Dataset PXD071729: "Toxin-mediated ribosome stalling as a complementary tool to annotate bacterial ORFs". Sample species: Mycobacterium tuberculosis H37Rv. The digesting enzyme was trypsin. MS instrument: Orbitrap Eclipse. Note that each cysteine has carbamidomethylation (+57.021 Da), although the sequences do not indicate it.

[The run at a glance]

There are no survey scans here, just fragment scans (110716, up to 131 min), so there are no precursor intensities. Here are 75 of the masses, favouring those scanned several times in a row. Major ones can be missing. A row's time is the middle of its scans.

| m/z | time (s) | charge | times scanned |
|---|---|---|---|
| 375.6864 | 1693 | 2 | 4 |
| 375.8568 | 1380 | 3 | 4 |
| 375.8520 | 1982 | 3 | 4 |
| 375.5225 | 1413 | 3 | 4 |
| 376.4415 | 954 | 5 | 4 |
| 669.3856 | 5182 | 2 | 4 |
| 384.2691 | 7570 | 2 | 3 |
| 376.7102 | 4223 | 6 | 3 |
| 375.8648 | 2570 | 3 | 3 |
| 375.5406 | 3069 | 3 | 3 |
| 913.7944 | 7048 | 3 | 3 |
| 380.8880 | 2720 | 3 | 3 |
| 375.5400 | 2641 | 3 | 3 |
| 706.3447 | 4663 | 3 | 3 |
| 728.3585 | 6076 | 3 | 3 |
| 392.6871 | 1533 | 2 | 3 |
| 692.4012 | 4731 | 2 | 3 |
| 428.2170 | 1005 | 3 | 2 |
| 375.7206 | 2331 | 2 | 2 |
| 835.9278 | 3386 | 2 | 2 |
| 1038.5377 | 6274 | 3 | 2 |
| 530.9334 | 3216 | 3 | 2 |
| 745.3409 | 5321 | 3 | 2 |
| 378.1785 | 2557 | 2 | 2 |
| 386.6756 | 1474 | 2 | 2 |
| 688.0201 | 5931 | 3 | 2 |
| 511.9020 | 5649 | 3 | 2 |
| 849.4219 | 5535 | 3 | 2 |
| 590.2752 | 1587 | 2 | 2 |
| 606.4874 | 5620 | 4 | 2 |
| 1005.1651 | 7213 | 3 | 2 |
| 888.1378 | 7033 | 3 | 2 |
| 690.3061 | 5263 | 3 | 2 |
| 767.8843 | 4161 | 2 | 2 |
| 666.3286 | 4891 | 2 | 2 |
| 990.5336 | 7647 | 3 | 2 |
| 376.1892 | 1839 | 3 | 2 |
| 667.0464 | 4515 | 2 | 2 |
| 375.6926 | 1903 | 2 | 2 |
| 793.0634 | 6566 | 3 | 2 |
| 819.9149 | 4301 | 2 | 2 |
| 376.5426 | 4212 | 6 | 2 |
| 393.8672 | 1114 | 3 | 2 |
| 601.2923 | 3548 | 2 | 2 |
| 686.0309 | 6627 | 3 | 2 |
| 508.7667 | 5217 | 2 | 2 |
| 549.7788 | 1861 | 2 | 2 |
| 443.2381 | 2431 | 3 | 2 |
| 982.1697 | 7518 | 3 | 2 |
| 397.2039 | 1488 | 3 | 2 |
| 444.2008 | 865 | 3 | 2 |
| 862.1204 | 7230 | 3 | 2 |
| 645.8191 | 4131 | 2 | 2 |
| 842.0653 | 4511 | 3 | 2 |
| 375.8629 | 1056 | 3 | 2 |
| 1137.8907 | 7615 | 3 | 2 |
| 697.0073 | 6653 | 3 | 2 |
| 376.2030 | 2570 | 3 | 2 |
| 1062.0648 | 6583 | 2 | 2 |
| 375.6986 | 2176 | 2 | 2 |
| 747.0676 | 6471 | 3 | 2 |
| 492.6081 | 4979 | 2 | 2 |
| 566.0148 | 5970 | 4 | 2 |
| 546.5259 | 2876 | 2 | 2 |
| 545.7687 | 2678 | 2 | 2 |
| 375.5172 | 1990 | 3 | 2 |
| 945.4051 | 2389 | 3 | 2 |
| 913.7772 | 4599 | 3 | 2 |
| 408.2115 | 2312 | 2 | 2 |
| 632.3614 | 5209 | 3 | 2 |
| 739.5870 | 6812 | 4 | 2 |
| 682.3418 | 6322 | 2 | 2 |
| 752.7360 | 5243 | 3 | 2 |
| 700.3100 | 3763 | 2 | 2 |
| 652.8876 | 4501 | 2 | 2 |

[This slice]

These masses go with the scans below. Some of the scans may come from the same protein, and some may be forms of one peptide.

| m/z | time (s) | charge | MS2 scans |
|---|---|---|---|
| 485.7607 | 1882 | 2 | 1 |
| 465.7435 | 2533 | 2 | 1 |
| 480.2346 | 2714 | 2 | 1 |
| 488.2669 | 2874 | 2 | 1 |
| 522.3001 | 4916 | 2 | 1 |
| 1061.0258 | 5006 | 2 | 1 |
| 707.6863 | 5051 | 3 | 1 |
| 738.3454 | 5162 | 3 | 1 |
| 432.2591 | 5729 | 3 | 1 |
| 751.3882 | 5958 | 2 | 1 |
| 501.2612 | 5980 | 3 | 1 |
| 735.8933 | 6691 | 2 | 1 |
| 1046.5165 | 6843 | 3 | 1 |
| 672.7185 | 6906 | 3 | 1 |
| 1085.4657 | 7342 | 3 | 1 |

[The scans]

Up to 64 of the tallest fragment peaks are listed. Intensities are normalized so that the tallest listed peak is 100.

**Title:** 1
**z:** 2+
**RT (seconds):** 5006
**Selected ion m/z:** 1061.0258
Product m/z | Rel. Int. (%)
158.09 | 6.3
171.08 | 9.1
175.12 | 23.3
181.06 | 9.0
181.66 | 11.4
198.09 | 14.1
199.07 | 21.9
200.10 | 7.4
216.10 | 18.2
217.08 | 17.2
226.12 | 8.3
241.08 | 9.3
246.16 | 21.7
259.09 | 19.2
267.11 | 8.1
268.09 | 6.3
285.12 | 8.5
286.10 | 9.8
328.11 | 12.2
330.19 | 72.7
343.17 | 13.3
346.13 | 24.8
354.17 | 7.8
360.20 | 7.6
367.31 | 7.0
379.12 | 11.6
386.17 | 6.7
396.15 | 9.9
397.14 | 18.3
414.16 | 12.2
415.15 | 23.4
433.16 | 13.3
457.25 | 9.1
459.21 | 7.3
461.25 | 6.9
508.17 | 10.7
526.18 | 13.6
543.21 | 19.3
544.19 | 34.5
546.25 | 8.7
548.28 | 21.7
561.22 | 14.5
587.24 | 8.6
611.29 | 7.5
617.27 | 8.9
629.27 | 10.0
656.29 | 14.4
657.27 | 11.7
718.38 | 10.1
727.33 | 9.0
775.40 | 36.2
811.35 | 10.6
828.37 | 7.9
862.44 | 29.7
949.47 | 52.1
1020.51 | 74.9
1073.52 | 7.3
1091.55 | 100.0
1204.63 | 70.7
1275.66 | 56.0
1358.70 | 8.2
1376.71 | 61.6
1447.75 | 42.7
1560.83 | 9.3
Proposed peptide: QSSEELATALAASSGGISTNAR [very strong]
Source protein: HTH-type transcriptional regulator MmpR5 (mmpR5, I6Y8F7)
Peaks accounted for:
* 158.09 = y1-NH3
* 175.12 = y1
* 198.09 = b2-H2O
* 199.07 = b2-NH3
* 216.10 = b2
* 217.08 = internal SE
* 241.08 = internal EE-H2O
* 246.16 = y2
* 259.09 = internal EE
* 285.12 = b3-H2O
* 286.10 = b3-NH3
* 328.11 = internal SEE-H2O
* 343.17 = y3-NH3
* 346.13 = internal SEE
* 360.20 = y3
* 414.16 = b4-H2O
* 415.15 = b4-NH3
* 433.16 = internal SSEE
* 459.21 = internal SEEL
* 461.25 = y4
* 543.21 = b5-H2O
* 544.19 = b5-NH3
* 548.28 = y5
* 561.22 = b5
* 656.29 = b6-H2O
* 657.27 = b6-NH3
* 718.38 = y7
* 727.33 = b7-H2O
* 775.40 = y8
* 828.37 = b8-H2O
* 862.44 = y9
* 949.47 = y10
* 1020.51 = y11
* 1091.55 = y12
* 1204.63 = y13
* 1275.66 = y14
* 1358.70 = y15-H2O
* 1376.71 = y15
* 1447.75 = y16
* 1560.83 = y17

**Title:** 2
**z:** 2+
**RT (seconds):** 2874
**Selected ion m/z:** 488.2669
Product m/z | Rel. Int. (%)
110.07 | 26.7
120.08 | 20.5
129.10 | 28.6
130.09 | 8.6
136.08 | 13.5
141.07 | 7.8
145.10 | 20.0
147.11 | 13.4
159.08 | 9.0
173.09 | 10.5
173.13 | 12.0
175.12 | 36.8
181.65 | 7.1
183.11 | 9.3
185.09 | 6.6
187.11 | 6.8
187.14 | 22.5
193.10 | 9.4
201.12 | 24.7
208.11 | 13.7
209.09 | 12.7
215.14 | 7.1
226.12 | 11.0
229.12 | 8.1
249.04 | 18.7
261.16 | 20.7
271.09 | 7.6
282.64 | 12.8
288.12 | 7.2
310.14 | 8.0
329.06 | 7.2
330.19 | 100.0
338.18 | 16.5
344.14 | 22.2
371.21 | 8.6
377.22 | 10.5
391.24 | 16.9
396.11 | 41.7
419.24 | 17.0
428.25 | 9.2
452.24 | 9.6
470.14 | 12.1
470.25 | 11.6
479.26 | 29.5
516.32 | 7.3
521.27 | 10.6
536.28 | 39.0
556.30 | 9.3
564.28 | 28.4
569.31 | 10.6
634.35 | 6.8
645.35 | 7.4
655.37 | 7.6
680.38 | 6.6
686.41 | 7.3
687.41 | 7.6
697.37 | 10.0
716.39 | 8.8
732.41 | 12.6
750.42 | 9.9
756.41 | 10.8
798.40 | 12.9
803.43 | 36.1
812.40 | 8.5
Proposed peptide: TAAGW[+3.9949]QPLK [very weak]
Source protein: Possible conserved exported protein (Rv0309, O07236), if the peptide is right
Peaks accounted for:
* 129.10 = y1-H2O
* 130.09 = y1-NH3
* 145.10 = a2
* 147.11 = y1
* 173.09 = b2
* 226.12 = b3-H2O
* 479.26 = prec-H2O 2+
* 732.41 = y6
* 803.43 = y7
* 812.40 = b8-NH3

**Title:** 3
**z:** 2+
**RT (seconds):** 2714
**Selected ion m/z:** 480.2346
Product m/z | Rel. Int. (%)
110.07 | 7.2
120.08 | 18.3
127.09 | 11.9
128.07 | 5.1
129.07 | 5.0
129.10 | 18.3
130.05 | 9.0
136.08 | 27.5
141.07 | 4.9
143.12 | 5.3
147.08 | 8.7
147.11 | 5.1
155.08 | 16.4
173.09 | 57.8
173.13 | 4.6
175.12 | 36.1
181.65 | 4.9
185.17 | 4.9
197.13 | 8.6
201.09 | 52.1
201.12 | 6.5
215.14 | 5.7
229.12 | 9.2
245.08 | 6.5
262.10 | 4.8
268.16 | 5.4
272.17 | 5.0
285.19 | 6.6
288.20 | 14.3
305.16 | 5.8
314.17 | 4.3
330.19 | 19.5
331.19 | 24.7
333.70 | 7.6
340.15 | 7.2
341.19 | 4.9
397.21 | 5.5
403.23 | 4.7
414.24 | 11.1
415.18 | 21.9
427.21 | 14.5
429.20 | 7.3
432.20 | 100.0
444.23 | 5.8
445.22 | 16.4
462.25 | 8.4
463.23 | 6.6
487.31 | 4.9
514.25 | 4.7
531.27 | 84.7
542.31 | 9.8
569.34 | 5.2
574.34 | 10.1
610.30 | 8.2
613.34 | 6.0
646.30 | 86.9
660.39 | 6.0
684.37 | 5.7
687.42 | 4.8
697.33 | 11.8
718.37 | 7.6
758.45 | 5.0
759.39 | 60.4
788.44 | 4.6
Proposed peptide: AEIDVPCR [very strong]
Source protein: 1-deoxy-D-xylulose-5-phosphate synthase (dxs, P9WNS3)
Peaks accounted for:
* 173.09 = a2
* 175.12 = y1
* 197.13 = internal VP
* 201.09 = b2
* 201.12 = internal ID-CO
* 229.12 = internal ID
* 314.17 = b3
* 415.18 = y3-NH3
* 429.20 = b4
* 432.20 = y3
* 514.25 = y4-NH3
* 531.27 = y4
* 646.30 = y5
* 759.39 = y6

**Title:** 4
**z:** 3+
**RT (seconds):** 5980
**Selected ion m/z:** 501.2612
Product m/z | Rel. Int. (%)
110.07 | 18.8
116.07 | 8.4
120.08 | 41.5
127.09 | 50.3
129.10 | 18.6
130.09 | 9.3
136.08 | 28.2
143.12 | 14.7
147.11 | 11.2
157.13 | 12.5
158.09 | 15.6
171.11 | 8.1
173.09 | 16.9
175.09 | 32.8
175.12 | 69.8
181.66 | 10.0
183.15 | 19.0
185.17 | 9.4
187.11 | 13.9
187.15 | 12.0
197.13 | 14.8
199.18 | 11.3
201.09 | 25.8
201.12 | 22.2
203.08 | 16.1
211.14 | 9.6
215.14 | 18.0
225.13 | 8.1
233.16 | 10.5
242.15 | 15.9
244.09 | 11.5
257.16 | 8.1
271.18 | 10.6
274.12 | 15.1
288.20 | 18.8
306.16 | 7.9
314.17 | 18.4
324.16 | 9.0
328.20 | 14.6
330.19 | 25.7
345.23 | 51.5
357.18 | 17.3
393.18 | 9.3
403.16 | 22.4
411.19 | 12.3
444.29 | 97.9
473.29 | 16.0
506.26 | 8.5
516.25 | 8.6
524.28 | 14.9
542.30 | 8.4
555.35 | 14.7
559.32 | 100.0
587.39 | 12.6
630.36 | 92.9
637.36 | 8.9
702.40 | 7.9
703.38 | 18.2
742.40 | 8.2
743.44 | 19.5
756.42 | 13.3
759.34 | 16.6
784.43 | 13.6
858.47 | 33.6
Proposed peptide: AMAELQDLADVGLR [very strong]
Source protein: HTH-type transcriptional regulator MmpR5 (mmpR5, I6Y8F7)
Peaks accounted for:
* 143.12 = internal GL-CO
* 158.09 = y1-NH3
* 171.11 = internal GL
* 173.09 = internal AE-CO
* 175.09 = a2
* 175.12 = y1
* 201.09 = internal AE
* 203.08 = b2
* 242.15 = internal LQ
* 244.09 = internal QD
* 271.18 = y2-NH3
* 274.12 = b3
* 288.20 = y2
* 314.17 = internal AEL
* 328.20 = y3-NH3
* 345.23 = y3
* 357.18 = internal LQD
* 403.16 = b4
* 444.29 = y4
* 516.25 = b5
* 542.30 = y5-NH3
* 559.32 = y5
* 630.36 = y6
* 743.44 = y7
* 759.34 = b7
* 858.47 = y8

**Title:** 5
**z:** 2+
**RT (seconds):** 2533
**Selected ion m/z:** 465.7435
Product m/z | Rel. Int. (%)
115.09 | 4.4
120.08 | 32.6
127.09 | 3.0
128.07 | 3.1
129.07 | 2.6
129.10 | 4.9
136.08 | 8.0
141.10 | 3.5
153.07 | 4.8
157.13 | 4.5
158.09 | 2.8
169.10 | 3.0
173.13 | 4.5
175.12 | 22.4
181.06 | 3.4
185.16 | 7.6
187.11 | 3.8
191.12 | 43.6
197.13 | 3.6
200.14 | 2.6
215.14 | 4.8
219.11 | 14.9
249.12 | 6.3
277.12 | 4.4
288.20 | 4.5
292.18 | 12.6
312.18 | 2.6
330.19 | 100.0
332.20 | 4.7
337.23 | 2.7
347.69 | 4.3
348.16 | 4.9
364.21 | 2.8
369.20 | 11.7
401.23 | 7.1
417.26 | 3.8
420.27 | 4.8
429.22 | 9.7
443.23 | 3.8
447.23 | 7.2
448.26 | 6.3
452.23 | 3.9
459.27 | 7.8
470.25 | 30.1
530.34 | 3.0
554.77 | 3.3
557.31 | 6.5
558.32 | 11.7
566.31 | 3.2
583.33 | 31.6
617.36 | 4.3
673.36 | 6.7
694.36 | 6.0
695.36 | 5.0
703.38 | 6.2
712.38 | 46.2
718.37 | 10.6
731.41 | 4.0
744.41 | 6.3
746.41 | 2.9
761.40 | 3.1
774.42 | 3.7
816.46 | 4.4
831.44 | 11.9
Proposed peptide: AFELTGHR [very strong]
Source protein: 1-deoxy-D-xylulose-5-phosphate synthase (dxs, P9WNS3)
Peaks accounted for:
* 120.08 = Imm-F
* 158.09 = y1-NH3
* 175.12 = y1
* 191.12 = a2
* 197.13 = internal LT-H2O
* 215.14 = internal LT
* 219.11 = b2
* 249.12 = internal FE-CO
* 277.12 = internal FE
* 312.18 = y2
* 347.69 = y6-H2O 2+
* 348.16 = b3
* 369.20 = y3
* 443.23 = b4-H2O
* 452.23 = y4-H2O
* 470.25 = y4
* 566.31 = y5-NH3
* 583.33 = y5
* 694.36 = y6-H2O
* 695.36 = y6-NH3
* 712.38 = y6

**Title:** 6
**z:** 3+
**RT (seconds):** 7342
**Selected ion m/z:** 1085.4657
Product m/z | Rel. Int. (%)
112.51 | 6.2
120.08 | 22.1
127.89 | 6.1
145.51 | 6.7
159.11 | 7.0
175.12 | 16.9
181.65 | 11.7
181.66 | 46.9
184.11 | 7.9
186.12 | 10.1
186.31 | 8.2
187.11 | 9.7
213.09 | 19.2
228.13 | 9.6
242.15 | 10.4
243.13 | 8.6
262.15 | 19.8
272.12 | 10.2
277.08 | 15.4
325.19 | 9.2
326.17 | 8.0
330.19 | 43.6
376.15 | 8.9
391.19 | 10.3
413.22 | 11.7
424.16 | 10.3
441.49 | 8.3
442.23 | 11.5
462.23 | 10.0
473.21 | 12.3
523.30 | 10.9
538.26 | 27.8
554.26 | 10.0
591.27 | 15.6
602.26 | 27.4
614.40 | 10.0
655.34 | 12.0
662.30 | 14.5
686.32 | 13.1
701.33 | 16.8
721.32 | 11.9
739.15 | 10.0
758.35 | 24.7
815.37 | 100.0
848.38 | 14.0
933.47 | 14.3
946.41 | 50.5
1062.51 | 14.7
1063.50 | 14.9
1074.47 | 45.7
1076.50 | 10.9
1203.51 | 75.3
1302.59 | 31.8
Proposed peptide: SVNDGVDQMGAEPDIM[+15.9949]EFVEQMGGYFESR picked at isotope +1 [weak] or SVNDGVDQM[+15.9949]GAEPDIMEFVEQMGGYFESR picked at isotope +1 [weak]
Same sequence; the site is what is uncertain.
Source protein: HTH-type transcriptional regulator MmpR5 (mmpR5, I6Y8F7)
Peaks accounted for (top candidate):
* 120.08 = Imm-F
* 159.11 = a2
* 175.12 = y1
* 187.11 = b2
* 213.09 = internal PD
* 262.15 = y2
* 272.12 = internal DGV
* 277.08 = internal M[+15.9949]E
* 391.19 = y3
* 473.21 = internal PDIM[+15.9949]
* 538.26 = y4
* 554.26 = b6-H2O
* 602.26 = y10 2+
* 701.33 = y5
* 758.35 = y6
* 815.37 = b8
* 946.41 = b9
* 1074.47 = b11
* 1203.51 = b12
* 1302.59 = y11

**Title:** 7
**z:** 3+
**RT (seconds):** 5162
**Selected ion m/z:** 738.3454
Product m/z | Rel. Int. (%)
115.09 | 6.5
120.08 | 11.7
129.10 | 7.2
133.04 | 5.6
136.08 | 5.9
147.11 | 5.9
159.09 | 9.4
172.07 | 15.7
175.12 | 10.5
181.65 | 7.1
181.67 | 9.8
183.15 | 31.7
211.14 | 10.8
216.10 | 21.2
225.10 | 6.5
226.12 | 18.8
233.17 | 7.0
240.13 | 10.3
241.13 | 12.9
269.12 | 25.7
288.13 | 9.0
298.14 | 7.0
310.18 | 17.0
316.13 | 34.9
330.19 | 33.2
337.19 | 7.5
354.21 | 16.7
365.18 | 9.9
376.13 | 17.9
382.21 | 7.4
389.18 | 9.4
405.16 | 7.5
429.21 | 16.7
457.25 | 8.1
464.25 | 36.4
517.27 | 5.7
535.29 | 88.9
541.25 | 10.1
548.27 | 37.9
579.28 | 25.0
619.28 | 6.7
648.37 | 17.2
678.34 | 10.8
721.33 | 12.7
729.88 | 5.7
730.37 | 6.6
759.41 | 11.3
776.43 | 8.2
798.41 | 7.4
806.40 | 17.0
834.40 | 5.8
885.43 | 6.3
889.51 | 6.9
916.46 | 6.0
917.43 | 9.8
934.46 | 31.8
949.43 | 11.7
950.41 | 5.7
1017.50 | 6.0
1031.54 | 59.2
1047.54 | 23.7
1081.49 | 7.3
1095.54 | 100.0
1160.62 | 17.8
Proposed peptide: SQCPFSTADSENLQIPQYK [strong]
Source protein: Possible conserved exported protein (Rv0309, O07236)
Peaks accounted for:
* 120.08 = Imm-F
* 129.10 = y1-H2O
* 133.04 = Imm-C(cam)
* 136.08 = Imm-Y
* 147.11 = y1
* 216.10 = b2
* 310.18 = y2
* 376.13 = b3
* 389.18 = internal PQY
* 405.16 = internal CPF
* 517.27 = y4-H2O
* 535.29 = y4
* 619.28 = internal PFSTAD
* 648.37 = y5
* 759.41 = y6-NH3
* 776.43 = y6
* 889.51 = y7
Likely also present: WELLQQVDTSTR, charge 2, m/z 738.38; its peaks: y1 175.12, b2 316.13, b3 429.21, y4 464.25, y5 579.28, y6 678.34, b6 798.41, y7 806.40, y8 934.46, y9 1047.54, y10 1160.62

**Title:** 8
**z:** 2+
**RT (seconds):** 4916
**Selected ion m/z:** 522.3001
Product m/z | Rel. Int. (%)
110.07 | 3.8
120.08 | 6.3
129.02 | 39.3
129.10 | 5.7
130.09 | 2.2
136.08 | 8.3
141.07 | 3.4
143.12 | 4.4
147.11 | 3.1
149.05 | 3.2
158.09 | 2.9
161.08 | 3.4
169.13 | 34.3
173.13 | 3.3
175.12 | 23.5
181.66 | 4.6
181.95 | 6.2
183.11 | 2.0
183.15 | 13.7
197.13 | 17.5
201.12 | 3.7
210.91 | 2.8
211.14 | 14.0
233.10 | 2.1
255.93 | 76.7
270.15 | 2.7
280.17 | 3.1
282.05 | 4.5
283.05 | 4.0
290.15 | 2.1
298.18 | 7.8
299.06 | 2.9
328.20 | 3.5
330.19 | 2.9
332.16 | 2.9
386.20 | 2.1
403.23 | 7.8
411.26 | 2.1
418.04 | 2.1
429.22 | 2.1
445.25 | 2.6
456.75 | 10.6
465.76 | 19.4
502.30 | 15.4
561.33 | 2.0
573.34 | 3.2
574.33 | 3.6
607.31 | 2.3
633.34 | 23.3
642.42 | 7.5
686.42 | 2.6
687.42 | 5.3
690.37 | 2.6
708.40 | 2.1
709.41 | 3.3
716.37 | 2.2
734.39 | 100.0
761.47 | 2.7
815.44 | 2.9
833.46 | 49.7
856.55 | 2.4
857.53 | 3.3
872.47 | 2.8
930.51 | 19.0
Proposed peptide: LPVTMVLDR [very strong]
Source protein: 1-deoxy-D-xylulose-5-phosphate synthase (dxs, P9WNS3)
Peaks accounted for:
* 158.09 = y1-NH3
* 169.13 = internal PV-CO
* 173.13 = internal VT-CO
* 175.12 = y1
* 183.11 = internal VT-H2O
* 183.15 = a2
* 197.13 = internal PV
* 201.12 = internal VT
* 211.14 = b2
* 233.10 = internal TM
* 280.17 = internal PVT-H2O
* 290.15 = y2
* 298.18 = internal PVT
* 332.16 = internal VTM
* 386.20 = y3-NH3
* 403.23 = y3
* 411.26 = b4
* 429.22 = internal PVTM
* 445.25 = internal TMVL
* 456.75 = y8-H2O 2+
* 465.76 = y8 2+
* 502.30 = y4
* 633.34 = y5
* 716.37 = y6-H2O
* 734.39 = y6
* 815.44 = y7-H2O
* 833.46 = y7
* 930.51 = y8

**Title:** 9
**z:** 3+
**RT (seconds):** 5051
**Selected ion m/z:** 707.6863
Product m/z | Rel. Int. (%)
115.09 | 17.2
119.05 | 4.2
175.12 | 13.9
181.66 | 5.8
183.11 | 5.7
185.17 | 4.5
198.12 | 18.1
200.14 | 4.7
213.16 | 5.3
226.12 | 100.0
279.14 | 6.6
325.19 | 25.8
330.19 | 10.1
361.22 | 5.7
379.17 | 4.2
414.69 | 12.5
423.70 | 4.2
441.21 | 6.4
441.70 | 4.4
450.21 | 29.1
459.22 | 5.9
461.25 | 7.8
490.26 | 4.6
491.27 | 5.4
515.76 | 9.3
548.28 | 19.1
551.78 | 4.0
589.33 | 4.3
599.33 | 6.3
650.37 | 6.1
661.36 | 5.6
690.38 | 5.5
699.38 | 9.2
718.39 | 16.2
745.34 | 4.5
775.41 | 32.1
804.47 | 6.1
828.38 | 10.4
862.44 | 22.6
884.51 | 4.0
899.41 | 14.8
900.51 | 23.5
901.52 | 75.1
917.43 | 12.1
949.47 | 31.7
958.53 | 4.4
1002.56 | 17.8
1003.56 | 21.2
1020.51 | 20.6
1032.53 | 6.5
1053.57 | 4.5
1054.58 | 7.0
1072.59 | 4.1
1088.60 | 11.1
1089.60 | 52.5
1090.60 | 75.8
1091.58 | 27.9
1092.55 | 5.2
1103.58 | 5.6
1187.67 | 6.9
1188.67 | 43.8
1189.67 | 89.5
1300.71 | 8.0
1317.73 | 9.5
The same neutral mass as scan 1, in a different charge state. Shared peaks include scan 1's y1, y4, y5, y7, y8, y9, y10 and y11.
Proposed peptide: QSSEELATALAASSGGISTNAR [very strong]
Source protein: HTH-type transcriptional regulator MmpR5 (mmpR5, I6Y8F7)
Peaks accounted for:
* 175.12 = y1
* 461.25 = y4
* 548.28 = y5
* 661.36 = y6
* 718.39 = y7
* 745.34 = b7
* 775.41 = y8
* 828.38 = b8-H2O
* 862.44 = y9
* 899.41 = b9-H2O
* 917.43 = b9
* 949.47 = y10
* 1020.51 = y11

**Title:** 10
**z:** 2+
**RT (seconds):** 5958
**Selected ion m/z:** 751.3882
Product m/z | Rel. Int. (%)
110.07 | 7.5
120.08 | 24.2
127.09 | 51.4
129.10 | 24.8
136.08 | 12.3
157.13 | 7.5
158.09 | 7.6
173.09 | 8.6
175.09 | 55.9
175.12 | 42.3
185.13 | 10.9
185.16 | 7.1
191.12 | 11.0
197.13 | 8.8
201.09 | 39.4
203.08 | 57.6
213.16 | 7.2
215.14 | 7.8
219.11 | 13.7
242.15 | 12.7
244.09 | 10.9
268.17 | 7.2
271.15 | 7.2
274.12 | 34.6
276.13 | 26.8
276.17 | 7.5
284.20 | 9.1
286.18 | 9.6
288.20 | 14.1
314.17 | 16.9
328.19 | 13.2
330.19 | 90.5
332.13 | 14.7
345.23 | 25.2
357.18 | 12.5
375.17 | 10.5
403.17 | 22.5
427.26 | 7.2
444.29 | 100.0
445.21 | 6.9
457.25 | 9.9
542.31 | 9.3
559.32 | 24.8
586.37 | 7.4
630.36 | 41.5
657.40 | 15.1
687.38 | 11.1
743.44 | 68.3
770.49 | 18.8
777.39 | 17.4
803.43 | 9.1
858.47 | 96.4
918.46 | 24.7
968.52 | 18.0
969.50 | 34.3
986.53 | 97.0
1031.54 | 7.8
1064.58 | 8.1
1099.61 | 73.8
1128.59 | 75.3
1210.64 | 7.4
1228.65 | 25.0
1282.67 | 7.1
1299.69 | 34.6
Same neutral mass as scan 4, in a different charge state and at about the same time. Recurring here: that scan's y1, y2, y3, y4, y5, y6, y7 and y8.
Proposed peptide: AMAELQDLADVGLR [very strong]
Source protein: HTH-type transcriptional regulator MmpR5 (mmpR5, I6Y8F7)
Peaks accounted for:
* 157.13 = internal LA-CO
* 158.09 = y1-NH3
* 173.09 = internal AE-CO
* 175.09 = a2
* 175.12 = y1
* 185.13 = internal LA
* 201.09 = internal AE
* 203.08 = b2
* 242.15 = internal LQ
* 244.09 = internal QD
* 274.12 = b3
* 288.20 = y2
* 314.17 = internal AEL
* 332.13 = internal MAE
* 345.23 = y3
* 357.18 = internal LQD
* 375.17 = a4
* 403.17 = b4
* 444.29 = y4
* 445.21 = internal MAEL
* 559.32 = y5
* 630.36 = y6
* 743.44 = y7
* 858.47 = y8
* 968.52 = y9-H2O
* 969.50 = y9-NH3
* 986.53 = y9
* 1099.61 = y10
* 1210.64 = y11-H2O
* 1228.65 = y11
* 1282.67 = y12-NH3
* 1299.69 = y12

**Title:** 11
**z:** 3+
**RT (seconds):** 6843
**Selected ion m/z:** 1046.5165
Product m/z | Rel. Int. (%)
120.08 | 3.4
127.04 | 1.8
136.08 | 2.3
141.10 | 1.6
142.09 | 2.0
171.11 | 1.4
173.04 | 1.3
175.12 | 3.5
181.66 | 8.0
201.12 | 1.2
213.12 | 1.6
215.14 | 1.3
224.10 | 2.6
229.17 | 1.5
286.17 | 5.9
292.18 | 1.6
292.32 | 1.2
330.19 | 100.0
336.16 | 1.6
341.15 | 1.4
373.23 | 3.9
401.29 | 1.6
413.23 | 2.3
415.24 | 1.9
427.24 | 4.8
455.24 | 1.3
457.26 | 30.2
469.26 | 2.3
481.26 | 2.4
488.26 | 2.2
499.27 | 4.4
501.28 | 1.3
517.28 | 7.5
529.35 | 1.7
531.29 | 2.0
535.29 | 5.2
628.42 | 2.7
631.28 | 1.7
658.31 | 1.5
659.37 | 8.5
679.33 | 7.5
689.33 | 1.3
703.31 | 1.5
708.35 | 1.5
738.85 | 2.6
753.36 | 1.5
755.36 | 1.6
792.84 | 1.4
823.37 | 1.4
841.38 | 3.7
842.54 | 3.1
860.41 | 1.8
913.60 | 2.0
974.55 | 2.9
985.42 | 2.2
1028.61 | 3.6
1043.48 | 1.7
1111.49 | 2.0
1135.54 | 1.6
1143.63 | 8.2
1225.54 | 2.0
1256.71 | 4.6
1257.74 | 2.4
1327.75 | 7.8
Proposed peptide: GSAFFFHTTDGGPTAGCVAIDDATLVQIIR [strong]
Source protein: Possible conserved exported protein (Rv0309, O07236)
Peaks accounted for:
* 120.08 = Imm-F
* 175.12 = y1
* 401.29 = y3
* 529.35 = y4
* 628.42 = y5
* 703.31 = b14-H2O 2+
* 842.54 = y7
* 913.60 = y8
* 1028.61 = y9
* 1111.49 = b10
* 1143.63 = y10
* 1225.54 = b12
* 1256.71 = y11
* 1327.75 = y12

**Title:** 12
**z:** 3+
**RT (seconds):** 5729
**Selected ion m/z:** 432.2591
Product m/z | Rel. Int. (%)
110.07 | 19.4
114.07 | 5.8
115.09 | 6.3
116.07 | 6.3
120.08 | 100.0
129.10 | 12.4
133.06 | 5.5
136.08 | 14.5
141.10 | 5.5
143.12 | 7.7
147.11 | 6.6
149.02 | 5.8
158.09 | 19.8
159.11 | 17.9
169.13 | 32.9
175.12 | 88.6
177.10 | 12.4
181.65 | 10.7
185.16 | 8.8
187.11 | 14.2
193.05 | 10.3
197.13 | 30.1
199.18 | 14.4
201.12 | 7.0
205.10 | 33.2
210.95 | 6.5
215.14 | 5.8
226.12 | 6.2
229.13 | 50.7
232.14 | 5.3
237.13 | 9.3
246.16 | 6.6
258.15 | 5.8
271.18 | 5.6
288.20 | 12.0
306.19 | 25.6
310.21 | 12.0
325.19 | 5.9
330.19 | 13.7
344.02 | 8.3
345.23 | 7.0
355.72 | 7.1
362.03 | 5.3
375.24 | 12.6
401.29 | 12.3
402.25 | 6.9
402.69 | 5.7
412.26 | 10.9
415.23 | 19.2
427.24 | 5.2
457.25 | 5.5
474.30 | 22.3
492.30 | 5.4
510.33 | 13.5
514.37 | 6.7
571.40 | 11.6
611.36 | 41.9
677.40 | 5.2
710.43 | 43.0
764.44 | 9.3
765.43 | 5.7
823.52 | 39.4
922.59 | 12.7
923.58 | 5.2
Proposed peptide: FGAPVIVHVVTR [very strong]
Source protein: 1-deoxy-D-xylulose-5-phosphate synthase (dxs, P9WNS3)
Peaks accounted for:
* 110.07 = Imm-H
* 120.08 = Imm-F
* 158.09 = y1-NH3
* 169.13 = internal PV-CO
* 175.12 = y1
* 177.10 = a2
* 197.13 = internal PV
* 201.12 = internal VT
* 205.10 = b2
* 226.12 = internal GAP
* 237.13 = internal VH
* 306.19 = y5 2+
* 310.21 = internal PVI
* 325.19 = internal GAPV
* 355.72 = y6 2+
* 375.24 = y3
* 412.26 = y7 2+
* 474.30 = y4
* 510.33 = y9 2+
* 611.36 = y5
* 710.43 = y6
* 823.52 = y7
* 922.59 = y8

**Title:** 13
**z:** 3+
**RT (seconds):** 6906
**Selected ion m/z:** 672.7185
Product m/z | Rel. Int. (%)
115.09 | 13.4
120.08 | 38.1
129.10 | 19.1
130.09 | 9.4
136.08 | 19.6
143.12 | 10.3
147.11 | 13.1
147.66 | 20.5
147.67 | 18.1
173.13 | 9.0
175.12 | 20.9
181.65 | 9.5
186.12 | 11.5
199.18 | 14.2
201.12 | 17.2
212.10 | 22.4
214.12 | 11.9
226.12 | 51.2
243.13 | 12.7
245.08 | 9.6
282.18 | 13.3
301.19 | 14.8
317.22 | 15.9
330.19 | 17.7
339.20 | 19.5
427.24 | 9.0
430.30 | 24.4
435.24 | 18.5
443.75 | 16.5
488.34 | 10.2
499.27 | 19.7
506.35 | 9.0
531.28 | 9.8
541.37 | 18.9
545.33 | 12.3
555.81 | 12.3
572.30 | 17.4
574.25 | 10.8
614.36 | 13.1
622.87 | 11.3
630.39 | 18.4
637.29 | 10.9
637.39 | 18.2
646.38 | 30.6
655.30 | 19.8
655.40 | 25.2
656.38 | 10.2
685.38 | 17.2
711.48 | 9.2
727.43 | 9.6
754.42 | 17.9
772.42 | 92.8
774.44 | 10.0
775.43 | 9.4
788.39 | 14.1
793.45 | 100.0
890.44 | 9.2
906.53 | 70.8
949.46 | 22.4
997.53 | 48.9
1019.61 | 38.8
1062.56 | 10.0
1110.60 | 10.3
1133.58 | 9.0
Proposed peptide: AGIKDSLSPQLLFTDLGLK [very strong]
Source protein: 1-deoxy-D-xylulose-5-phosphate synthase (dxs, P9WNS3)
Peaks accounted for:
* 120.08 = Imm-F
* 129.10 = y1-H2O
* 130.09 = y1-NH3
* 147.11 = y1
* 173.13 = internal SL-CO
* 201.12 = internal SL
* 226.12 = internal PQ
* 317.22 = y3
* 339.20 = internal PQL
* 430.30 = y4
* 435.24 = b9 2+
* 499.27 = b10 2+
* 545.33 = y5
* 555.81 = b11 2+
* 572.30 = b6
* 614.36 = y11-NH3 2+
* 622.87 = y11 2+
* 646.38 = y6
* 685.38 = b7
* 754.42 = b8-H2O
* 772.42 = b8
* 775.43 = y7-H2O
* 793.45 = y7
* 906.53 = y8
* 997.53 = b10
* 1019.61 = y9
* 1110.60 = b11

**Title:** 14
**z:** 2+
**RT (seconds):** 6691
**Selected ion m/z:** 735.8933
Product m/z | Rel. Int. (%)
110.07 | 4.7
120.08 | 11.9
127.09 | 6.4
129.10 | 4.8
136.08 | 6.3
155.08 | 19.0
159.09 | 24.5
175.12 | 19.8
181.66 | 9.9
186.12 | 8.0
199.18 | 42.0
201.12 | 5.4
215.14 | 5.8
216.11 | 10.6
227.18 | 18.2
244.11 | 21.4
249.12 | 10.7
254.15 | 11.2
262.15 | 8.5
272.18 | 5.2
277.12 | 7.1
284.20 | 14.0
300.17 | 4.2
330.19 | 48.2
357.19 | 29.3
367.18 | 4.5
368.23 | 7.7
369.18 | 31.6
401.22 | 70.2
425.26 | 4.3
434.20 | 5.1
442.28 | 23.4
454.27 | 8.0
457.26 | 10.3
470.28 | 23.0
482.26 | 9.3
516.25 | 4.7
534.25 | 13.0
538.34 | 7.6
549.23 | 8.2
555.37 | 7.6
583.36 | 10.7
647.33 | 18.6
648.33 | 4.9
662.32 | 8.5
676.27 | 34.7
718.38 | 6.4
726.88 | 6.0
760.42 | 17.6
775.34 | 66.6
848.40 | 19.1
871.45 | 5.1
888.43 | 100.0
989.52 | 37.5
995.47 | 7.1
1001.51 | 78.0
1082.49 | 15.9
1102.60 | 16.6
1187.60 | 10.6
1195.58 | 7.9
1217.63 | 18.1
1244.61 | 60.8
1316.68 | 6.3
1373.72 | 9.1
Proposed peptide: LLGWLLVCDPER [very strong]
Source protein: HTH-type transcriptional regulator MmpR5 (mmpR5, I6Y8F7)
Peaks accounted for:
* 159.09 = Imm-W
* 175.12 = y1
* 199.18 = a2
* 216.11 = internal GW-CO
* 227.18 = b2
* 244.11 = internal GW
* 272.18 = internal WL-CO
* 284.20 = b3
* 300.17 = internal WL
* 357.19 = internal LGW
* 401.22 = y3
* 442.28 = a4
* 470.28 = b4
* 516.25 = y4
* 555.37 = a5
* 583.36 = b5
* 676.27 = y5
* 726.88 = prec-H2O 2+
* 775.34 = y6
* 888.43 = y7
* 1001.51 = y8
* 1187.60 = y9
* 1244.61 = y10

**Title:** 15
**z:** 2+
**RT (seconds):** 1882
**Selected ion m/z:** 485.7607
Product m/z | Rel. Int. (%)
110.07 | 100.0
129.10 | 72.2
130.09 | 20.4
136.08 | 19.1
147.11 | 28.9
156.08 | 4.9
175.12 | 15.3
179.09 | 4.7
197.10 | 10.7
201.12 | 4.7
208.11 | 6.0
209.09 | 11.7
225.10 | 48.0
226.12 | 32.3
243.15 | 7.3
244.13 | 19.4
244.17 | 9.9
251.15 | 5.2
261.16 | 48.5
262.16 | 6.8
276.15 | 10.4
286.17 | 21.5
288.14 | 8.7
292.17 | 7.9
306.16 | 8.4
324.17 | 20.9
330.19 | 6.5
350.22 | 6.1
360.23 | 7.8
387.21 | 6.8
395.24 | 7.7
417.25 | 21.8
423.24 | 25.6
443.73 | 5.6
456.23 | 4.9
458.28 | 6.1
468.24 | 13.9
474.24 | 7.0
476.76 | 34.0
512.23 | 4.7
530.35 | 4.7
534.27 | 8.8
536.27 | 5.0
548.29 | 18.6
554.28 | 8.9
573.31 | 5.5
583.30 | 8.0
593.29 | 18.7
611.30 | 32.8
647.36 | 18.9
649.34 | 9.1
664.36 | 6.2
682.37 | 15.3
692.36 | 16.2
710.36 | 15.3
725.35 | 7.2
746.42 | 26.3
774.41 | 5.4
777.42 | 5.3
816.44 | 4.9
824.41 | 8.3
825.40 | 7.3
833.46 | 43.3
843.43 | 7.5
Proposed peptide: HSVVMGVNK [very strong]
Source protein: Possible conserved exported protein (Rv0309, O07236)
Peaks accounted for:
* 110.07 = Imm-H
* 129.10 = y1-H2O
* 130.09 = y1-NH3
* 147.11 = y1
* 197.10 = a2
* 225.10 = b2
* 243.15 = y2-H2O
* 244.13 = y2-NH3
* 261.16 = y2
* 306.16 = b6 2+
* 324.17 = b3
* 360.23 = y3
* 387.21 = internal VVMG
* 395.24 = a4
* 417.25 = y4
* 423.24 = b4
* 476.76 = prec-H2O 2+
* 536.27 = b5-H2O
* 548.29 = y5
* 554.28 = b5
* 583.30 = a6
* 593.29 = b6-H2O
* 611.30 = b6
* 647.36 = y6
* 682.37 = a7
* 692.36 = b7-H2O
* 710.36 = b7
* 746.42 = y7
* 816.44 = y8-NH3
* 824.41 = b8
* 833.46 = y8

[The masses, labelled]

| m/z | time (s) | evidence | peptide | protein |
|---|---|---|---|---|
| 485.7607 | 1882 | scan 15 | HSVVMGVNK | Possible conserved exported protein (O07236) |
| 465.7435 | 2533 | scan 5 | AFELTGHR | dxs |
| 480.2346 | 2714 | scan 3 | AEIDVPCR | dxs |
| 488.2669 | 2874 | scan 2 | TAAGW[+3.9949]QPLK (only a guess) | Possible conserved exported protein (O07236), if the peptide is right |
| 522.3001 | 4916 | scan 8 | LPVTMVLDR | dxs |
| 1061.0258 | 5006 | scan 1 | QSSEELATALAASSGGISTNAR | mmpR5 |
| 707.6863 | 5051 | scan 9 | QSSEELATALAASSGGISTNAR | mmpR5 |
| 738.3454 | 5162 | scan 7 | SQCPFSTADSENLQIPQYK | Possible conserved exported protein (O07236) |
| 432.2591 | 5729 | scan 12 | FGAPVIVHVVTR | dxs |
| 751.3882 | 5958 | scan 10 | AMAELQDLADVGLR | mmpR5 |
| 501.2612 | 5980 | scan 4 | AMAELQDLADVGLR | mmpR5 |
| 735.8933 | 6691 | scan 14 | LLGWLLVCDPER | mmpR5 |
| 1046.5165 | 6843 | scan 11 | GSAFFFHTTDGGPTAGCVAIDDATLVQIIR | Possible conserved exported protein (O07236) |
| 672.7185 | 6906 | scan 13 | AGIKDSLSPQLLFTDLGLK | dxs |
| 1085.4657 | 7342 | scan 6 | SVNDGVDQMGAEPDIM[+15.9949]EFVEQMGGYFESR picked at isotope +1 (site uncertain) | mmpR5 |

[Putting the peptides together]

- Scans 1, 4, 6, 9, 10 and 14: 4 peptides of HTH-type transcriptional regulator MmpR5 (mmpR5, I6Y8F7). These scans cover residues 2-30, 39-72 and 110-123 of its 165 residues.
- Scans 3, 5, 8, 12 and 13: 5 peptides of 1-deoxy-D-xylulose-5-phosphate synthase (dxs, P9WNS3). These scans cover residues 127-134, 227-245, 268-279, 407-415 and 577-584 of its 638 residues.
- Scans 7, 11 and 15: 3 peptides of Possible conserved exported protein (Rv0309, O07236). These scans cover residues 143-170 and 177-206 of its 218 residues. Scan 2 may belong here too.